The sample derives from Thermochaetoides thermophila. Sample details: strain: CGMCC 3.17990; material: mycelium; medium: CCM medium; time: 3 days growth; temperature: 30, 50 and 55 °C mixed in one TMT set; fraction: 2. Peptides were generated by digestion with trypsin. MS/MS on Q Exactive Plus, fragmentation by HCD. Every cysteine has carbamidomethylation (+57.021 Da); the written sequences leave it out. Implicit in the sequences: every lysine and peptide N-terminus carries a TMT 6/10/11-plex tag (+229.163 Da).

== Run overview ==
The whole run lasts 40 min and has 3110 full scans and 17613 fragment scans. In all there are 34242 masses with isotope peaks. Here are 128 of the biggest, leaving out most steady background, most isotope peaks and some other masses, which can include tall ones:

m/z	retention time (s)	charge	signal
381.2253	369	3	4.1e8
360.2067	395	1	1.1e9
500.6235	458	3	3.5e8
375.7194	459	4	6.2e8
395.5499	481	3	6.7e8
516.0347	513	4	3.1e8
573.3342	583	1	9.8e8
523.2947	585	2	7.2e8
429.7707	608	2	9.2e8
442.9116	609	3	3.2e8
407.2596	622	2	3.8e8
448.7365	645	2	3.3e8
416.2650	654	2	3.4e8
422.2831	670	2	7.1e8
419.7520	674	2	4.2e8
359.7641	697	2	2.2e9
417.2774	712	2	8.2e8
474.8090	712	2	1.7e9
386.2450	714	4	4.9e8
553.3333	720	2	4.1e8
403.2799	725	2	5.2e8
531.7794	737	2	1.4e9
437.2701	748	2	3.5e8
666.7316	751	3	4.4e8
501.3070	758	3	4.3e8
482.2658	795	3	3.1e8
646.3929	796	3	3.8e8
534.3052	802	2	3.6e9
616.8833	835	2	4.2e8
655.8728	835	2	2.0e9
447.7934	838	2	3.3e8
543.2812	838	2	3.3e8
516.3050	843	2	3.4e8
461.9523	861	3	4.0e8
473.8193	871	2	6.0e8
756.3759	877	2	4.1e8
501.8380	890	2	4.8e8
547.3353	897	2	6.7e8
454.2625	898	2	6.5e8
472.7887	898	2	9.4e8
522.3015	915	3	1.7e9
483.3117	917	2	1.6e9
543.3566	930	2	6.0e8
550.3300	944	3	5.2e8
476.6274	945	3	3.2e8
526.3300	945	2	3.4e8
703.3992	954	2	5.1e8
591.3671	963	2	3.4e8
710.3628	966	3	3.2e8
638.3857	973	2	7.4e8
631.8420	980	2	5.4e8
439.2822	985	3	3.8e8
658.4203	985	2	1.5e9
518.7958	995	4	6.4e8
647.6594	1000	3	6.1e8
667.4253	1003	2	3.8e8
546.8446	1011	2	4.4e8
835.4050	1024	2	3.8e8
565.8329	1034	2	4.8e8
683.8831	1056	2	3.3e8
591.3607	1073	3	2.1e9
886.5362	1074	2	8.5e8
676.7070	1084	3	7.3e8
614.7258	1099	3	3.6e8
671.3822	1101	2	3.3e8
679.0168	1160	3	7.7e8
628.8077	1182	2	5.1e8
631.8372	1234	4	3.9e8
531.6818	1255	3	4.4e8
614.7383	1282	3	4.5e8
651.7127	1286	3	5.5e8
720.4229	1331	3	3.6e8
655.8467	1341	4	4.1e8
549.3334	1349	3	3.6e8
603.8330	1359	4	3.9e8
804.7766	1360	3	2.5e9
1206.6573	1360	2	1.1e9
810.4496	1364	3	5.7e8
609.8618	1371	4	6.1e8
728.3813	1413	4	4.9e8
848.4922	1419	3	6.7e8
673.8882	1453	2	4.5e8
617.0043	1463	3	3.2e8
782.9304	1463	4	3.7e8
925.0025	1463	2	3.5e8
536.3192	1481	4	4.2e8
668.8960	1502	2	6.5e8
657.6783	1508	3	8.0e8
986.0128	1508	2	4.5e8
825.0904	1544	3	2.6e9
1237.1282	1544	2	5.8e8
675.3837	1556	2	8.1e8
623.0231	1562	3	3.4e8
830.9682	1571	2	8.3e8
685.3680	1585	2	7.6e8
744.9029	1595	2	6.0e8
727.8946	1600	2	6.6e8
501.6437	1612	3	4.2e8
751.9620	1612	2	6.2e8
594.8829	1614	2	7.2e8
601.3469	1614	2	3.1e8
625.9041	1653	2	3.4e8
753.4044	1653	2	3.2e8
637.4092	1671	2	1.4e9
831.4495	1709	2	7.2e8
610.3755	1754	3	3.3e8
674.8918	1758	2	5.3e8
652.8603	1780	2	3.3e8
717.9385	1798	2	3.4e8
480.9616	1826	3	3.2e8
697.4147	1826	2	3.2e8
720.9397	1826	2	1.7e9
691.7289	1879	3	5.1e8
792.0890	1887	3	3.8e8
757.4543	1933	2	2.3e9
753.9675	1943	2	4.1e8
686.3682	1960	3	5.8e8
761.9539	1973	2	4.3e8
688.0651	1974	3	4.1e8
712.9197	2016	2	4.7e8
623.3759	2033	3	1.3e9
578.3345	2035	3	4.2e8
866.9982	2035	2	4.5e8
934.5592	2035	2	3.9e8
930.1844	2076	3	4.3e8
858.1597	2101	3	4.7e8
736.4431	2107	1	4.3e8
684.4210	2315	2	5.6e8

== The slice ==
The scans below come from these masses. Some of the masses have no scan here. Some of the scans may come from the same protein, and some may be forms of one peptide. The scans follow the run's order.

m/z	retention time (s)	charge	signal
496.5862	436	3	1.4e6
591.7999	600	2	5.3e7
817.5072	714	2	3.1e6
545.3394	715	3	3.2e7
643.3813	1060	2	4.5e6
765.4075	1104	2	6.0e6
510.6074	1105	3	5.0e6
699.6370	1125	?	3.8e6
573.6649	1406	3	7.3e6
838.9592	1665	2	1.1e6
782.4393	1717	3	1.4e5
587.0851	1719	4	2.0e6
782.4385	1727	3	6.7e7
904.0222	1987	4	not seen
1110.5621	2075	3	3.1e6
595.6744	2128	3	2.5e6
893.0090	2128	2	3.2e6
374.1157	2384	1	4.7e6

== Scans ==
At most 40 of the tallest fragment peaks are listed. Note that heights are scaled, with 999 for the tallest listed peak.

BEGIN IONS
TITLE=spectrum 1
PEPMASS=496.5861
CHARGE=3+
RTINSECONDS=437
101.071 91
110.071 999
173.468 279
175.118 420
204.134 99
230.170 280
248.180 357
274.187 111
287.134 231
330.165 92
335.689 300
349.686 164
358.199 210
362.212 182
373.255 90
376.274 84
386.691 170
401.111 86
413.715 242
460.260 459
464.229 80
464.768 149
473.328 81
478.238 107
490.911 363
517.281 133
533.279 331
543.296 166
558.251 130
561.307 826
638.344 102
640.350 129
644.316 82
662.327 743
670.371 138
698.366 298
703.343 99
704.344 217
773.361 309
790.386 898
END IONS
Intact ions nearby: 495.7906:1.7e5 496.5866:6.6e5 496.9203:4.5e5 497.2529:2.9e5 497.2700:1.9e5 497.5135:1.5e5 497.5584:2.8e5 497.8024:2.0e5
Fragment ions:
175.12: y1 +R
274.19: y2 +V
373.26: y3 +V
662.33: y5 +EC
790.39: y6 +Q
464.23: y7 2+ +H
460.26: b2 +TE
561.31: b3 +T
698.37: b4 +H
349.69: b4 2+
413.72: b5 2+ +Q
478.24: b6 2+ +E
558.25: b7 2+ +C
644.32: y5-H2O
773.36: y6-NH3
386.69: y6-H2O 2+
543.30: b3-H2O
670.37: a4
490.91: prec-NH3 3+
101.07: immonium Q
110.07: immonium H
230.17: tag ion
Potential peptides: {"TETHQECVVR": 0.99}

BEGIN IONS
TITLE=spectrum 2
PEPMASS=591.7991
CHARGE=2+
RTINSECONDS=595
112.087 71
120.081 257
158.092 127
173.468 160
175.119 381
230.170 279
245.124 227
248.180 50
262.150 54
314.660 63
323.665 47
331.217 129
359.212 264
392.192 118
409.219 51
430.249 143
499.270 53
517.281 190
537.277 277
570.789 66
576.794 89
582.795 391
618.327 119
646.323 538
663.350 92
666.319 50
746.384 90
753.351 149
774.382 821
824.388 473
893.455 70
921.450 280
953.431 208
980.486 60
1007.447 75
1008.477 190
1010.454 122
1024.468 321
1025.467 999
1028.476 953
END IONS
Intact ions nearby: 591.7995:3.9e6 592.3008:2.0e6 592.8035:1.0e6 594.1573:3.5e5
Fragment ions:
175.12: y1 +R
262.15: y2 +S
409.22: y3 +F
537.28: y4 +Q
666.32: y5 +E
753.35: y6 +S
824.39: y7 +A
359.21: b1 +E
430.25: b2 +A
517.28: b3 +S
646.32: b4 +E
774.38: b5 +Q
921.45: b6 +F
1008.48: b7 +S
158.09: y1-NH3
245.12: y2-NH3
392.19: y3-NH3
499.27: b3-H2O
331.22: a1
618.33: a4
746.38: a5
893.46: a6
980.49: a7
582.80: prec-H2O 2+
112.09: immonium R-NH3
120.08: immonium F
230.17: tag ion
Potential peptides: {"EASEQFSR": 0.99}

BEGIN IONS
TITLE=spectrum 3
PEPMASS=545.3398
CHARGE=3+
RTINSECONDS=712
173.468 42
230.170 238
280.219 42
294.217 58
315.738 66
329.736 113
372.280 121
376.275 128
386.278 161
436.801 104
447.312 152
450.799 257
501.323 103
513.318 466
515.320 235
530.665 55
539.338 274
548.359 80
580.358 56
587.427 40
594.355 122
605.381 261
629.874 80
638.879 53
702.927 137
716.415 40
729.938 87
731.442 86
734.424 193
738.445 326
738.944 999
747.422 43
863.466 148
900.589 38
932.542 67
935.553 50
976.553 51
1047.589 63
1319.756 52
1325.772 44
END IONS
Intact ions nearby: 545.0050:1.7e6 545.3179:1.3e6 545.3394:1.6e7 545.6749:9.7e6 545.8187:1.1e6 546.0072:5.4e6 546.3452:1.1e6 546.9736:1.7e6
Fragment ions:
376.28: y1 +K
447.31: y2 +A
548.36: y3 +T
605.38: y4 +G
734.42: y5 +E
863.47: y6 +E
976.55: y7 +L
1047.59: y8 +A
587.43: b1 +K
294.22: b1 2+
329.74: b2 2+ +A
386.28: b3 2+ +L
900.59: b4 +E
450.80: b4 2+
515.32: b5 2+ +E
594.36: b7 2+ +GT
629.87: b8 2+ +A
716.42: y5-H2O
539.34: prec-H2O 3+
230.17: tag ion
Potential peptides: {"KALEEGTAK": 0.99}

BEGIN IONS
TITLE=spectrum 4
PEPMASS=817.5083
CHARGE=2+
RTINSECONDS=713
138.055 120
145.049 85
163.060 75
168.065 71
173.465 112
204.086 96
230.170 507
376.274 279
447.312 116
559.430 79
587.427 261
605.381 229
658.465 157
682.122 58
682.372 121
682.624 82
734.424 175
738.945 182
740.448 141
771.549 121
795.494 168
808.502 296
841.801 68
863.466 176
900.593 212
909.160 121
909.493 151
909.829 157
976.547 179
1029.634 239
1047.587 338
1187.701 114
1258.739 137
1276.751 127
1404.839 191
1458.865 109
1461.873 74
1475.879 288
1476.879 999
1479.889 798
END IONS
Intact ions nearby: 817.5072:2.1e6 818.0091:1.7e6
Same neutral mass as scan 3, in a different charge state and at about the same time. Shared peaks include that scan's b4, y1, y2, y4, y5, y6, y7 and y8.
Fragment ions:
376.27: y1 +K
447.31: y2 +A
605.38: y4 +GT
734.42: y5 +E
863.47: y6 +E
976.55: y7 +L
1047.59: y8 +A
587.43: b1 +K
658.47: b2 +A
771.55: b3 +L
900.59: b4 +E
1029.63: b5 +E
1187.70: b7 +GT
1258.74: b8 +A
559.43: a1
808.50: prec-H2O 2+
230.17: tag ion
Potential peptides: {"KALEEGTAK": 0.99}

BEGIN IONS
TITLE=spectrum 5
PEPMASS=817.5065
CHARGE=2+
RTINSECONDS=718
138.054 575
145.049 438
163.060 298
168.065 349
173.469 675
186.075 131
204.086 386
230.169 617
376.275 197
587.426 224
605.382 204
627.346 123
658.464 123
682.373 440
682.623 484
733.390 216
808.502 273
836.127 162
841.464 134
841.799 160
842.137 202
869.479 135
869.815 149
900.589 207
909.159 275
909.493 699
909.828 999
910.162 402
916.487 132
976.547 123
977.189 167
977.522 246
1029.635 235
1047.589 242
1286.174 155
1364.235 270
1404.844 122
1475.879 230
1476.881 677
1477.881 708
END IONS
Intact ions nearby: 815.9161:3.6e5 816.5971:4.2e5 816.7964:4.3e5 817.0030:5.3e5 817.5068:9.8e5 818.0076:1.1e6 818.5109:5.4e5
Same neutral mass as scan 3, at another charge and at about the same time. Recurring here: scan 3's b1, b4, y1, y4, y7 and y8.
Fragment ions:
376.28: y1 +K
605.38: y4 +GTA
976.55: y7 +LEE
1047.59: y8 +A
587.43: b1 +K
658.46: b2 +A
900.59: b4 +LE
1029.64: b5 +E
808.50: prec-H2O 2+
230.17: tag ion
Potential peptides: {"KALEEGTAK": 0.90}

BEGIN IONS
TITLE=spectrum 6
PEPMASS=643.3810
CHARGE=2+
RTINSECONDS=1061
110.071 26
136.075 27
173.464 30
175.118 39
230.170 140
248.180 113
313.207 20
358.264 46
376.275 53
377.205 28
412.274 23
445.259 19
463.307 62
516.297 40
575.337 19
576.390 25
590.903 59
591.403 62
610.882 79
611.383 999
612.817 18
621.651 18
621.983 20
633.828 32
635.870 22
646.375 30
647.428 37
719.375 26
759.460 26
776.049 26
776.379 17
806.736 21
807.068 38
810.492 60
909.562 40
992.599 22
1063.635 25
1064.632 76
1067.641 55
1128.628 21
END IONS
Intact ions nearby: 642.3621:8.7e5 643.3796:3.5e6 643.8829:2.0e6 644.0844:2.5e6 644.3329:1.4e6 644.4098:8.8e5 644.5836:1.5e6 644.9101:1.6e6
Fragment ions:
376.28: y1 +K
463.31: y2 +S
576.39: y3 +I
647.43: y4 +A
810.49: y5 +Y
909.56: y6 +V
377.21: b1 +M[+15.9949]
358.26: y1-H2O
412.27: b2-CH4SO
575.34: b3-CH4SO
646.38: b4-CH4SO
759.46: b5-CH4SO
611.38: prec-CH4SO 2+
136.08: immonium Y
230.17: tag ion
Potential peptides: {"M[+15.9949]VYAISK": 0.90}

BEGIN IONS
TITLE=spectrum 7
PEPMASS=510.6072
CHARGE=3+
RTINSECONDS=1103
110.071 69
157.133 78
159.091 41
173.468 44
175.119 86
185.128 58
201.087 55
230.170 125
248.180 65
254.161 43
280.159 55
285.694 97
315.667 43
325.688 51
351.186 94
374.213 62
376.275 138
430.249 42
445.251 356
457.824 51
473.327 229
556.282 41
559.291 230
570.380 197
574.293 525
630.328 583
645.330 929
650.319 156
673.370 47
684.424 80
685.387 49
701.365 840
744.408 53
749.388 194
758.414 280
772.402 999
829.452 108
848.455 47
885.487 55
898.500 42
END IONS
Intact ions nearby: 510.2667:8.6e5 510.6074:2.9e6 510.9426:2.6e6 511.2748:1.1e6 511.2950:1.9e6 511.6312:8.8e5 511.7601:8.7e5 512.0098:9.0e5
Fragment ions:
175.12: y1 +R
374.21: y3 +QA
445.25: y4 +A
574.29: y5 +E
645.33: y6 +A
758.41: y7 +L
829.45: y8 +A
430.25: b2 +EA
559.29: b3 +E
630.33: b4 +A
701.37: b5 +A
772.40: b6 +A
885.49: b7 +L
556.28: y5-H2O
673.37: a5
744.41: a6
157.13: int AL-CO
185.13: int AL
201.09: int AE
230.17: tag ion
Potential peptides: {"EAEAAALAEAQAR": 0.99}

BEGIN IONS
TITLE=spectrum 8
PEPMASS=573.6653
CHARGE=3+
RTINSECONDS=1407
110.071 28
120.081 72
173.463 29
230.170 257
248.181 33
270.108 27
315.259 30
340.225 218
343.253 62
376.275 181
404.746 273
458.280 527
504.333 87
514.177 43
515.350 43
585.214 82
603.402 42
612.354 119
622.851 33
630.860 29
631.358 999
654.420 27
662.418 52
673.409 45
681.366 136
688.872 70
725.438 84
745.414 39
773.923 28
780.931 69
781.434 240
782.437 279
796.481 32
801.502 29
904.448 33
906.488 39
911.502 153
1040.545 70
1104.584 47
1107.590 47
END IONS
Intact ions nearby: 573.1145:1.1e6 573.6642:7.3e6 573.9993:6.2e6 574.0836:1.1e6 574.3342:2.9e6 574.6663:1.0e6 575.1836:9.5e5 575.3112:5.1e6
Fragment ions:
376.28: y1 +K
340.23: y3 2+ +FR
404.75: y4 2+ +E
631.36: y9 2+
688.87: y10 2+ +D
343.25: b1 +L
458.28: b2 +D
612.35: b4 +PG
725.44: b5 +L
796.48: b6 +A
911.50: b7 +D
1040.55: b8 +E
515.35: y2-NH3
662.42: y3-NH3
906.49: y5-NH3
315.26: a1
270.11: int DPG
120.08: immonium F
230.17: tag ion
Potential peptides: {"LDPGLADEFRK": 0.99}

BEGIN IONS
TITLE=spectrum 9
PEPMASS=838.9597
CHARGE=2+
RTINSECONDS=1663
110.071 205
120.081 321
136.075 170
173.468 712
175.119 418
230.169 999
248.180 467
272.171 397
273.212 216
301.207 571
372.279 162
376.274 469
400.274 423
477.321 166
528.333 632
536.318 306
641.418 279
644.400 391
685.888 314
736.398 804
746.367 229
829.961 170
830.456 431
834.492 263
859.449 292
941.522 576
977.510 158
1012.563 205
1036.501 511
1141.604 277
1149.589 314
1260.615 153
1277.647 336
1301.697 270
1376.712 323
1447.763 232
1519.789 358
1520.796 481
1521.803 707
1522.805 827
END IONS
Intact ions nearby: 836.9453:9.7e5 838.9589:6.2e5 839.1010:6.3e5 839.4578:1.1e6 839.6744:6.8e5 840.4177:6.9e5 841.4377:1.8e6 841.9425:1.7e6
Fragment ions:
175.12: y1 +R
536.32: y4 +TFL
736.40: y6 +AE
1036.50: y9 +GQD
1149.59: y10 +L
1277.65: y11 +Q
1376.71: y12 +V
301.21: b1 +A
400.27: b2 +V
528.33: b3 +Q
641.42: b4 +L
941.52: b7 +GQD
1012.56: b8 +A
1141.60: b9 +E
1260.62: y11-NH3
273.21: a1
372.28: a2
829.96: prec-H2O 2+
120.08: immonium F
230.17: tag ion
Potential peptides: {"AVQLGQDAETFLR": 0.99}

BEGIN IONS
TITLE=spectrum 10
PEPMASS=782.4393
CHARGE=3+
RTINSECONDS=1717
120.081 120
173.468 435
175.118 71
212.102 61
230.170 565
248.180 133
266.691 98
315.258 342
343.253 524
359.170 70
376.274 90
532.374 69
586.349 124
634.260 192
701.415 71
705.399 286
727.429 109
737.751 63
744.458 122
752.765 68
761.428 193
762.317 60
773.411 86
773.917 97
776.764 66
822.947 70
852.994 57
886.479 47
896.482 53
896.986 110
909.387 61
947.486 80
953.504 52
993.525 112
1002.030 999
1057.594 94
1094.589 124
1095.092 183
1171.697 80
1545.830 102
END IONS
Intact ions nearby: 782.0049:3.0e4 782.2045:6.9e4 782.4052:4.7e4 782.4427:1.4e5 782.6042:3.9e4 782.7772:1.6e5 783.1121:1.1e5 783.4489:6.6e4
Fragment ions:
376.27: y1 +K
532.37: y2 +R
266.69: y2 2+
744.46: y4 +PD
1171.70: y8
586.35: y8 2+
1545.83: y11 +NME
773.41: y11 2+
822.95: y12 2+ +V
896.48: y13 2+ +F
953.50: y14 2+ +N
1002.03: y15 2+ +P
343.25: b1 +I
701.42: b4 +PNF
727.43: y4-NH3
993.53: y15-NH3 2+
315.26: a1
776.76: prec-NH3 3+
212.10: int PN
359.17: int PNF
120.08: immonium F
230.17: tag ion
773.92: y11 2+ isotope
896.99: y13 2+ isotope
Potential peptides: {"IPNFVNMESLQVPDRK": 0.99}

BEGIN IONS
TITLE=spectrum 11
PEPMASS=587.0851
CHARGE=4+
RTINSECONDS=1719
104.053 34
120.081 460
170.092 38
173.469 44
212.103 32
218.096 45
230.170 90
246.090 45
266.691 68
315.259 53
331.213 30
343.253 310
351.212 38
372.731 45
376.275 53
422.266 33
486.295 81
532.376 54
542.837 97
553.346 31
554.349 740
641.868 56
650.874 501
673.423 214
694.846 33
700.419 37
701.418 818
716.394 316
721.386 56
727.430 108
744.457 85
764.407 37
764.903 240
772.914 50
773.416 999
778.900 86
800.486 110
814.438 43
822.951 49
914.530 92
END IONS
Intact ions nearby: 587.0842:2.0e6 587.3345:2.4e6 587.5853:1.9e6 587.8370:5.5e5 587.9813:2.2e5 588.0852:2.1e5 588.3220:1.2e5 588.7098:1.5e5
Same neutral mass as scan 10, in a different charge state and at about the same time. Recurring here: scan 10's b1, b4, y1, y2, y2 2+, y4, y11 2+ and y12 2+.
Fragment ions:
376.28: y1 +K
532.38: y2 +R
266.69: y2 2+
744.46: y4 +PD
372.73: y4 2+
422.27: y5 2+ +V
486.30: y6 2+ +Q
542.84: y7 2+ +L
650.87: y9 2+ +ES
716.39: y10 2+ +M
773.42: y11 2+ +N
822.95: y12 2+ +V
343.25: b1 +I
554.35: b3 +PN
701.42: b4 +F
800.49: b5 +V
914.53: b6 +N
727.43: y4-NH3
641.87: y9-H2O 2+
764.41: y11-H2O 2+
764.90: y11-NH3 2+
814.44: y12-NH3 2+
315.26: a1
673.42: a4
212.10: int PN
218.10: int NM-CO
246.09: int NM
104.05: immonium M
120.08: immonium F
230.17: tag ion
Potential peptides: {"IPNFVNMESLQVPDRK": 0.90}

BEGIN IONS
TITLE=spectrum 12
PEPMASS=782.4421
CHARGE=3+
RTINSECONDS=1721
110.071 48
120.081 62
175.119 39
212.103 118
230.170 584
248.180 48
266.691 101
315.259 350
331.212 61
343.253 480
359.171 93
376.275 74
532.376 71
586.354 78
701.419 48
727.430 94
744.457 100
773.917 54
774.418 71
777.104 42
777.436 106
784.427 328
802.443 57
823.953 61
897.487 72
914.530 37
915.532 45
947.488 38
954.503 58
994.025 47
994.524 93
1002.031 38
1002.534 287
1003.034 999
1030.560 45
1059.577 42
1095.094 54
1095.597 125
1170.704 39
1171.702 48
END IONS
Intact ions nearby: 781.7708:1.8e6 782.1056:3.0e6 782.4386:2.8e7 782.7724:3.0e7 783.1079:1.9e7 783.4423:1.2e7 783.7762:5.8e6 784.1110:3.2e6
The same neutral mass as scan 11, in a different charge state and at about the same time. Shared peaks include that scan's b1, b4, b6, y1, y2, y2 2+ and y4.
Fragment ions:
376.28: y1 +K
532.38: y2 +R
266.69: y2 2+
744.46: y4 +PD
1171.70: y8
586.35: y8 2+
1002.03: y15 2+
343.25: b1 +I
701.42: b4 +PNF
914.53: b6 +VN
727.43: y4-NH3
315.26: a1
359.17: int PNF
120.08: immonium F
230.17: tag ion
Potential peptides: {"IPNFVNMESLQVPDRK": 0.90}

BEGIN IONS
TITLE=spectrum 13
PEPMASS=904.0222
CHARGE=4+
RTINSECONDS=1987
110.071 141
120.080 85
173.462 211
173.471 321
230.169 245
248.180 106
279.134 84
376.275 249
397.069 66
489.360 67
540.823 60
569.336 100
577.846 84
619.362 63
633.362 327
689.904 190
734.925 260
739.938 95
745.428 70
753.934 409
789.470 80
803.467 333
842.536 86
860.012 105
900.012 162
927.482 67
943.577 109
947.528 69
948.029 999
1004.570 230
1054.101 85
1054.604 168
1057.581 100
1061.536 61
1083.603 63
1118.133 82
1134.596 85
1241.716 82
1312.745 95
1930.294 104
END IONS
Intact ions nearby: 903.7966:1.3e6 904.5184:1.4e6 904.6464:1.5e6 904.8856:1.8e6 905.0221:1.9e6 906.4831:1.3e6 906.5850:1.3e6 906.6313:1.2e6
Fragment ions:
376.28: y1 +K
577.85: y5 2+
1241.72: y6 +S
1312.75: y7 +A
734.93: y9 2+ +GV
948.03: y13 2+
1004.57: y14 2+ +L
1054.10: y15 2+ +V
1118.13: y16 2+ +Q
842.54: b5
943.58: b6 +T
540.82: b7 2+ +H
569.34: b8 2+ +G
633.36: b9 2+ +Q
689.90: b10 2+ +L
753.93: b11 2+ +Q
803.47: b12 2+ +V
860.01: b13 2+ +L
745.43: b11-NH3 2+
900.01: b14-NH3 2+
110.07: immonium H
230.17: tag ion
1054.60: y15 2+ isotope
Potential peptides: {"VLTWITHGQLQVLPTLDGVASEEYKK": 0.99}

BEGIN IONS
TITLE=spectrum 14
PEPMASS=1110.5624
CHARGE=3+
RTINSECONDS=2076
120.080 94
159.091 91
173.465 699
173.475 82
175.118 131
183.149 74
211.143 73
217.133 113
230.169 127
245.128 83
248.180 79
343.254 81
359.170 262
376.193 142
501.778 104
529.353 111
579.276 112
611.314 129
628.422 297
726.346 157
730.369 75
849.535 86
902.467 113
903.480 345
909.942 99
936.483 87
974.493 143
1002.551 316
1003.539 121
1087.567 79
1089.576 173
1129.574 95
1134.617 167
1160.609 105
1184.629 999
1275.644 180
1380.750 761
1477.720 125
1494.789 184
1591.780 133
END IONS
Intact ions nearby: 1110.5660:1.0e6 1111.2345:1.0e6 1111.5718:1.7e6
Fragment ions:
175.12: y1 +R
611.31: y5
974.49: y8 +YSI
1087.57: y9 +I
1184.63: y10 +P
1380.75: y12 +PV
1494.79: y13 +N
343.25: b1 +L
529.35: b3 +SV
628.42: b4 +V
903.48: b6 +CD
1002.55: b7 +V
1089.58: b8 +S
1160.61: b9 +A
1275.64: b10 +D
1591.78: b13 +TTN
183.15: int PI-CO
211.14: int PI
217.13: int PF-CO
245.13: int PF
359.17: int NPF
120.08: immonium F
230.17: tag ion
Potential peptides: {"LSVVCDVSADTTNPFNPVPIYSISTTFR": 0.99}

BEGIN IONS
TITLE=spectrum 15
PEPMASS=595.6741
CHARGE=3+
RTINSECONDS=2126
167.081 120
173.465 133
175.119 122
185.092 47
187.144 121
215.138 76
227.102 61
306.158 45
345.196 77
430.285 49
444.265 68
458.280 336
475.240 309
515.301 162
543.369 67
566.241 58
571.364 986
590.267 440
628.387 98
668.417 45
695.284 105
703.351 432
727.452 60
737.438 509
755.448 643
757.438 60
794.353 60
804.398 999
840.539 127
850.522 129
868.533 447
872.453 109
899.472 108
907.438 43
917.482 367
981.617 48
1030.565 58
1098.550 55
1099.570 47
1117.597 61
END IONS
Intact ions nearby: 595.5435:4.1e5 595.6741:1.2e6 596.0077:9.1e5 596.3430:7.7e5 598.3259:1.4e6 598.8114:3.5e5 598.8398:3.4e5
Fragment ions:
175.12: y1 +R
475.24: y3 +NW
590.27: y4 +N[+0.9840]
703.35: y5 +L
804.40: y6 +T
917.48: y7 +L
1030.57: y8 +L
1117.60: y9 +S
345.20: b1 +D
458.28: b2 +L
571.36: b3 +L
668.42: b4 +P
755.45: b5 +S
868.53: b6 +L
981.62: b7 +L
899.47: y7-H2O
737.44: b5-H2O
850.52: b6-H2O
430.29: a2
543.37: a3
727.45: a5
840.54: a6
167.08: int PS-H2O
185.09: int PS
187.14: int LT-CO
215.14: int LT
Potential peptides: {"DLLPSLLTLN[+0.9840]NWR": 0.98}

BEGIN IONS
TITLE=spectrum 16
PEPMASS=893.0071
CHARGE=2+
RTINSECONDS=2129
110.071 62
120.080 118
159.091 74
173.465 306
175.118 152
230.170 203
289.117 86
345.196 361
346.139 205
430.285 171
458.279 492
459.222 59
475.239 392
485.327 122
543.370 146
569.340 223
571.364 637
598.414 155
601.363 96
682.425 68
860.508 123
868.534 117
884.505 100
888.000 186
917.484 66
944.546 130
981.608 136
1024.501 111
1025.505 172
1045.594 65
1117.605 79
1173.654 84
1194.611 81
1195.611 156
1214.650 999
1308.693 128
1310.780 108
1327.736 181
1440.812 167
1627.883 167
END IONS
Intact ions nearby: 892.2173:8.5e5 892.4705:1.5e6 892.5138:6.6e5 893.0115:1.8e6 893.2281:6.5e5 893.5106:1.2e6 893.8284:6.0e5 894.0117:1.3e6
Same neutral mass as scan 15, in a different charge state and at about the same time. The peaks in common include that scan's b2, b3, b6, b7, y1, y3, y7 and y9.
Fragment ions:
175.12: y1 +R
475.24: y3 +NW
917.48: y7
1117.61: y9 +SL
1214.65: y10 +P
1327.74: y11 +L
1440.81: y12 +L
345.20: b1 +D
458.28: b2 +L
571.36: b3 +L
868.53: b6 +PSL
981.61: b7 +L
1310.78: b10 +TLN[+0.9840]
430.29: a2
543.37: a3
884.51: prec-NH3 2+
159.09: immonium W
230.17: tag ion
Potential peptides: {"DLLPSLLTLN[+0.9840]NWR": 0.99}

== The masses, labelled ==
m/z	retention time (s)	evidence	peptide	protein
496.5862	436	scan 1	TETHQECVVR	Pentatricopeptide repeat domain-containing protein (G0SDA0)
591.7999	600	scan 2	EASEQFSR	Saccharopine dehydrogenase [NAD(+), L-lysine-forming] (G0SF14)
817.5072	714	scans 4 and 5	KALEEGTAK	Saccharopine dehydrogenase [NAD(+), L-lysine-forming] (G0SF14)
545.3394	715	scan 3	KALEEGTAK	Saccharopine dehydrogenase [NAD(+), L-lysine-forming] (G0SF14)
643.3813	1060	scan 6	M[+15.9949]VYAISK	Nuclease-like protein (G0SFD8)
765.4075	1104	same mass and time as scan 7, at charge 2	EAEAAALAEAQAR	Ubiquitin-like domain-containing protein (G0SGL0)
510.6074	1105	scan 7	EAEAAALAEAQAR	Ubiquitin-like domain-containing protein (G0SGL0)
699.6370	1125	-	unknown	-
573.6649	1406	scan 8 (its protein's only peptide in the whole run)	LDPGLADEFRK	DUF1750-domain-containing protein (G0SEZ9) (rests on one peptide)
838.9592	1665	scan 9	AVQLGQDAETFLR	Pentatricopeptide repeat domain-containing protein (G0SDA0)
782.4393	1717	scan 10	IPNFVNMESLQVPDRK	Saccharopine dehydrogenase [NAD(+), L-lysine-forming] (G0SF14)
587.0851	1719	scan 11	IPNFVNMESLQVPDRK	Saccharopine dehydrogenase [NAD(+), L-lysine-forming] (G0SF14)
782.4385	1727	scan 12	IPNFVNMESLQVPDRK	Saccharopine dehydrogenase [NAD(+), L-lysine-forming] (G0SF14)
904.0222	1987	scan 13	VLTWITHGQLQVLPTLDGVASEEYKK	Nuclease-like protein (G0SFD8)
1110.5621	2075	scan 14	LSVVCDVSADTTNPFNPVPIYSISTTFR	Saccharopine dehydrogenase [NAD(+), L-lysine-forming] (G0SF14)
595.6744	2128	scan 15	DLLPSLLTLN[+0.9840]NWR	Saccharopine dehydrogenase [NAD(+), L-lysine-forming] (G0SF14)
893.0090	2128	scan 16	DLLPSLLTLN[+0.9840]NWR	Saccharopine dehydrogenase [NAD(+), L-lysine-forming] (G0SF14)
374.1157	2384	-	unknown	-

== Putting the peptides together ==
- Scans 1 and 9: 2 peptides of Pentatricopeptide repeat domain-containing protein (CTHT_0051030, G0SDA0, Chaetomium thermophilum). These scans cover residues 343-352 and 493-505 of its 814 residues.
- Scans 2, 3, 4, 5, 10, 11, 12, 14, 15 and 16: 5 peptides of Saccharopine dehydrogenase [NAD(+), L-lysine-forming] (CTHT_0060440, G0SF14, Chaetomium thermophilum). These scans cover residues 179-187, 273-316 and 346-366 of its 392 residues.
- Scans 6 and 13: 2 peptides of Nuclease-like protein (CTHT_0061690, G0SFD8, Chaetomium thermophilum). These scans cover residues 201-207 and 344-369 of its 733 residues.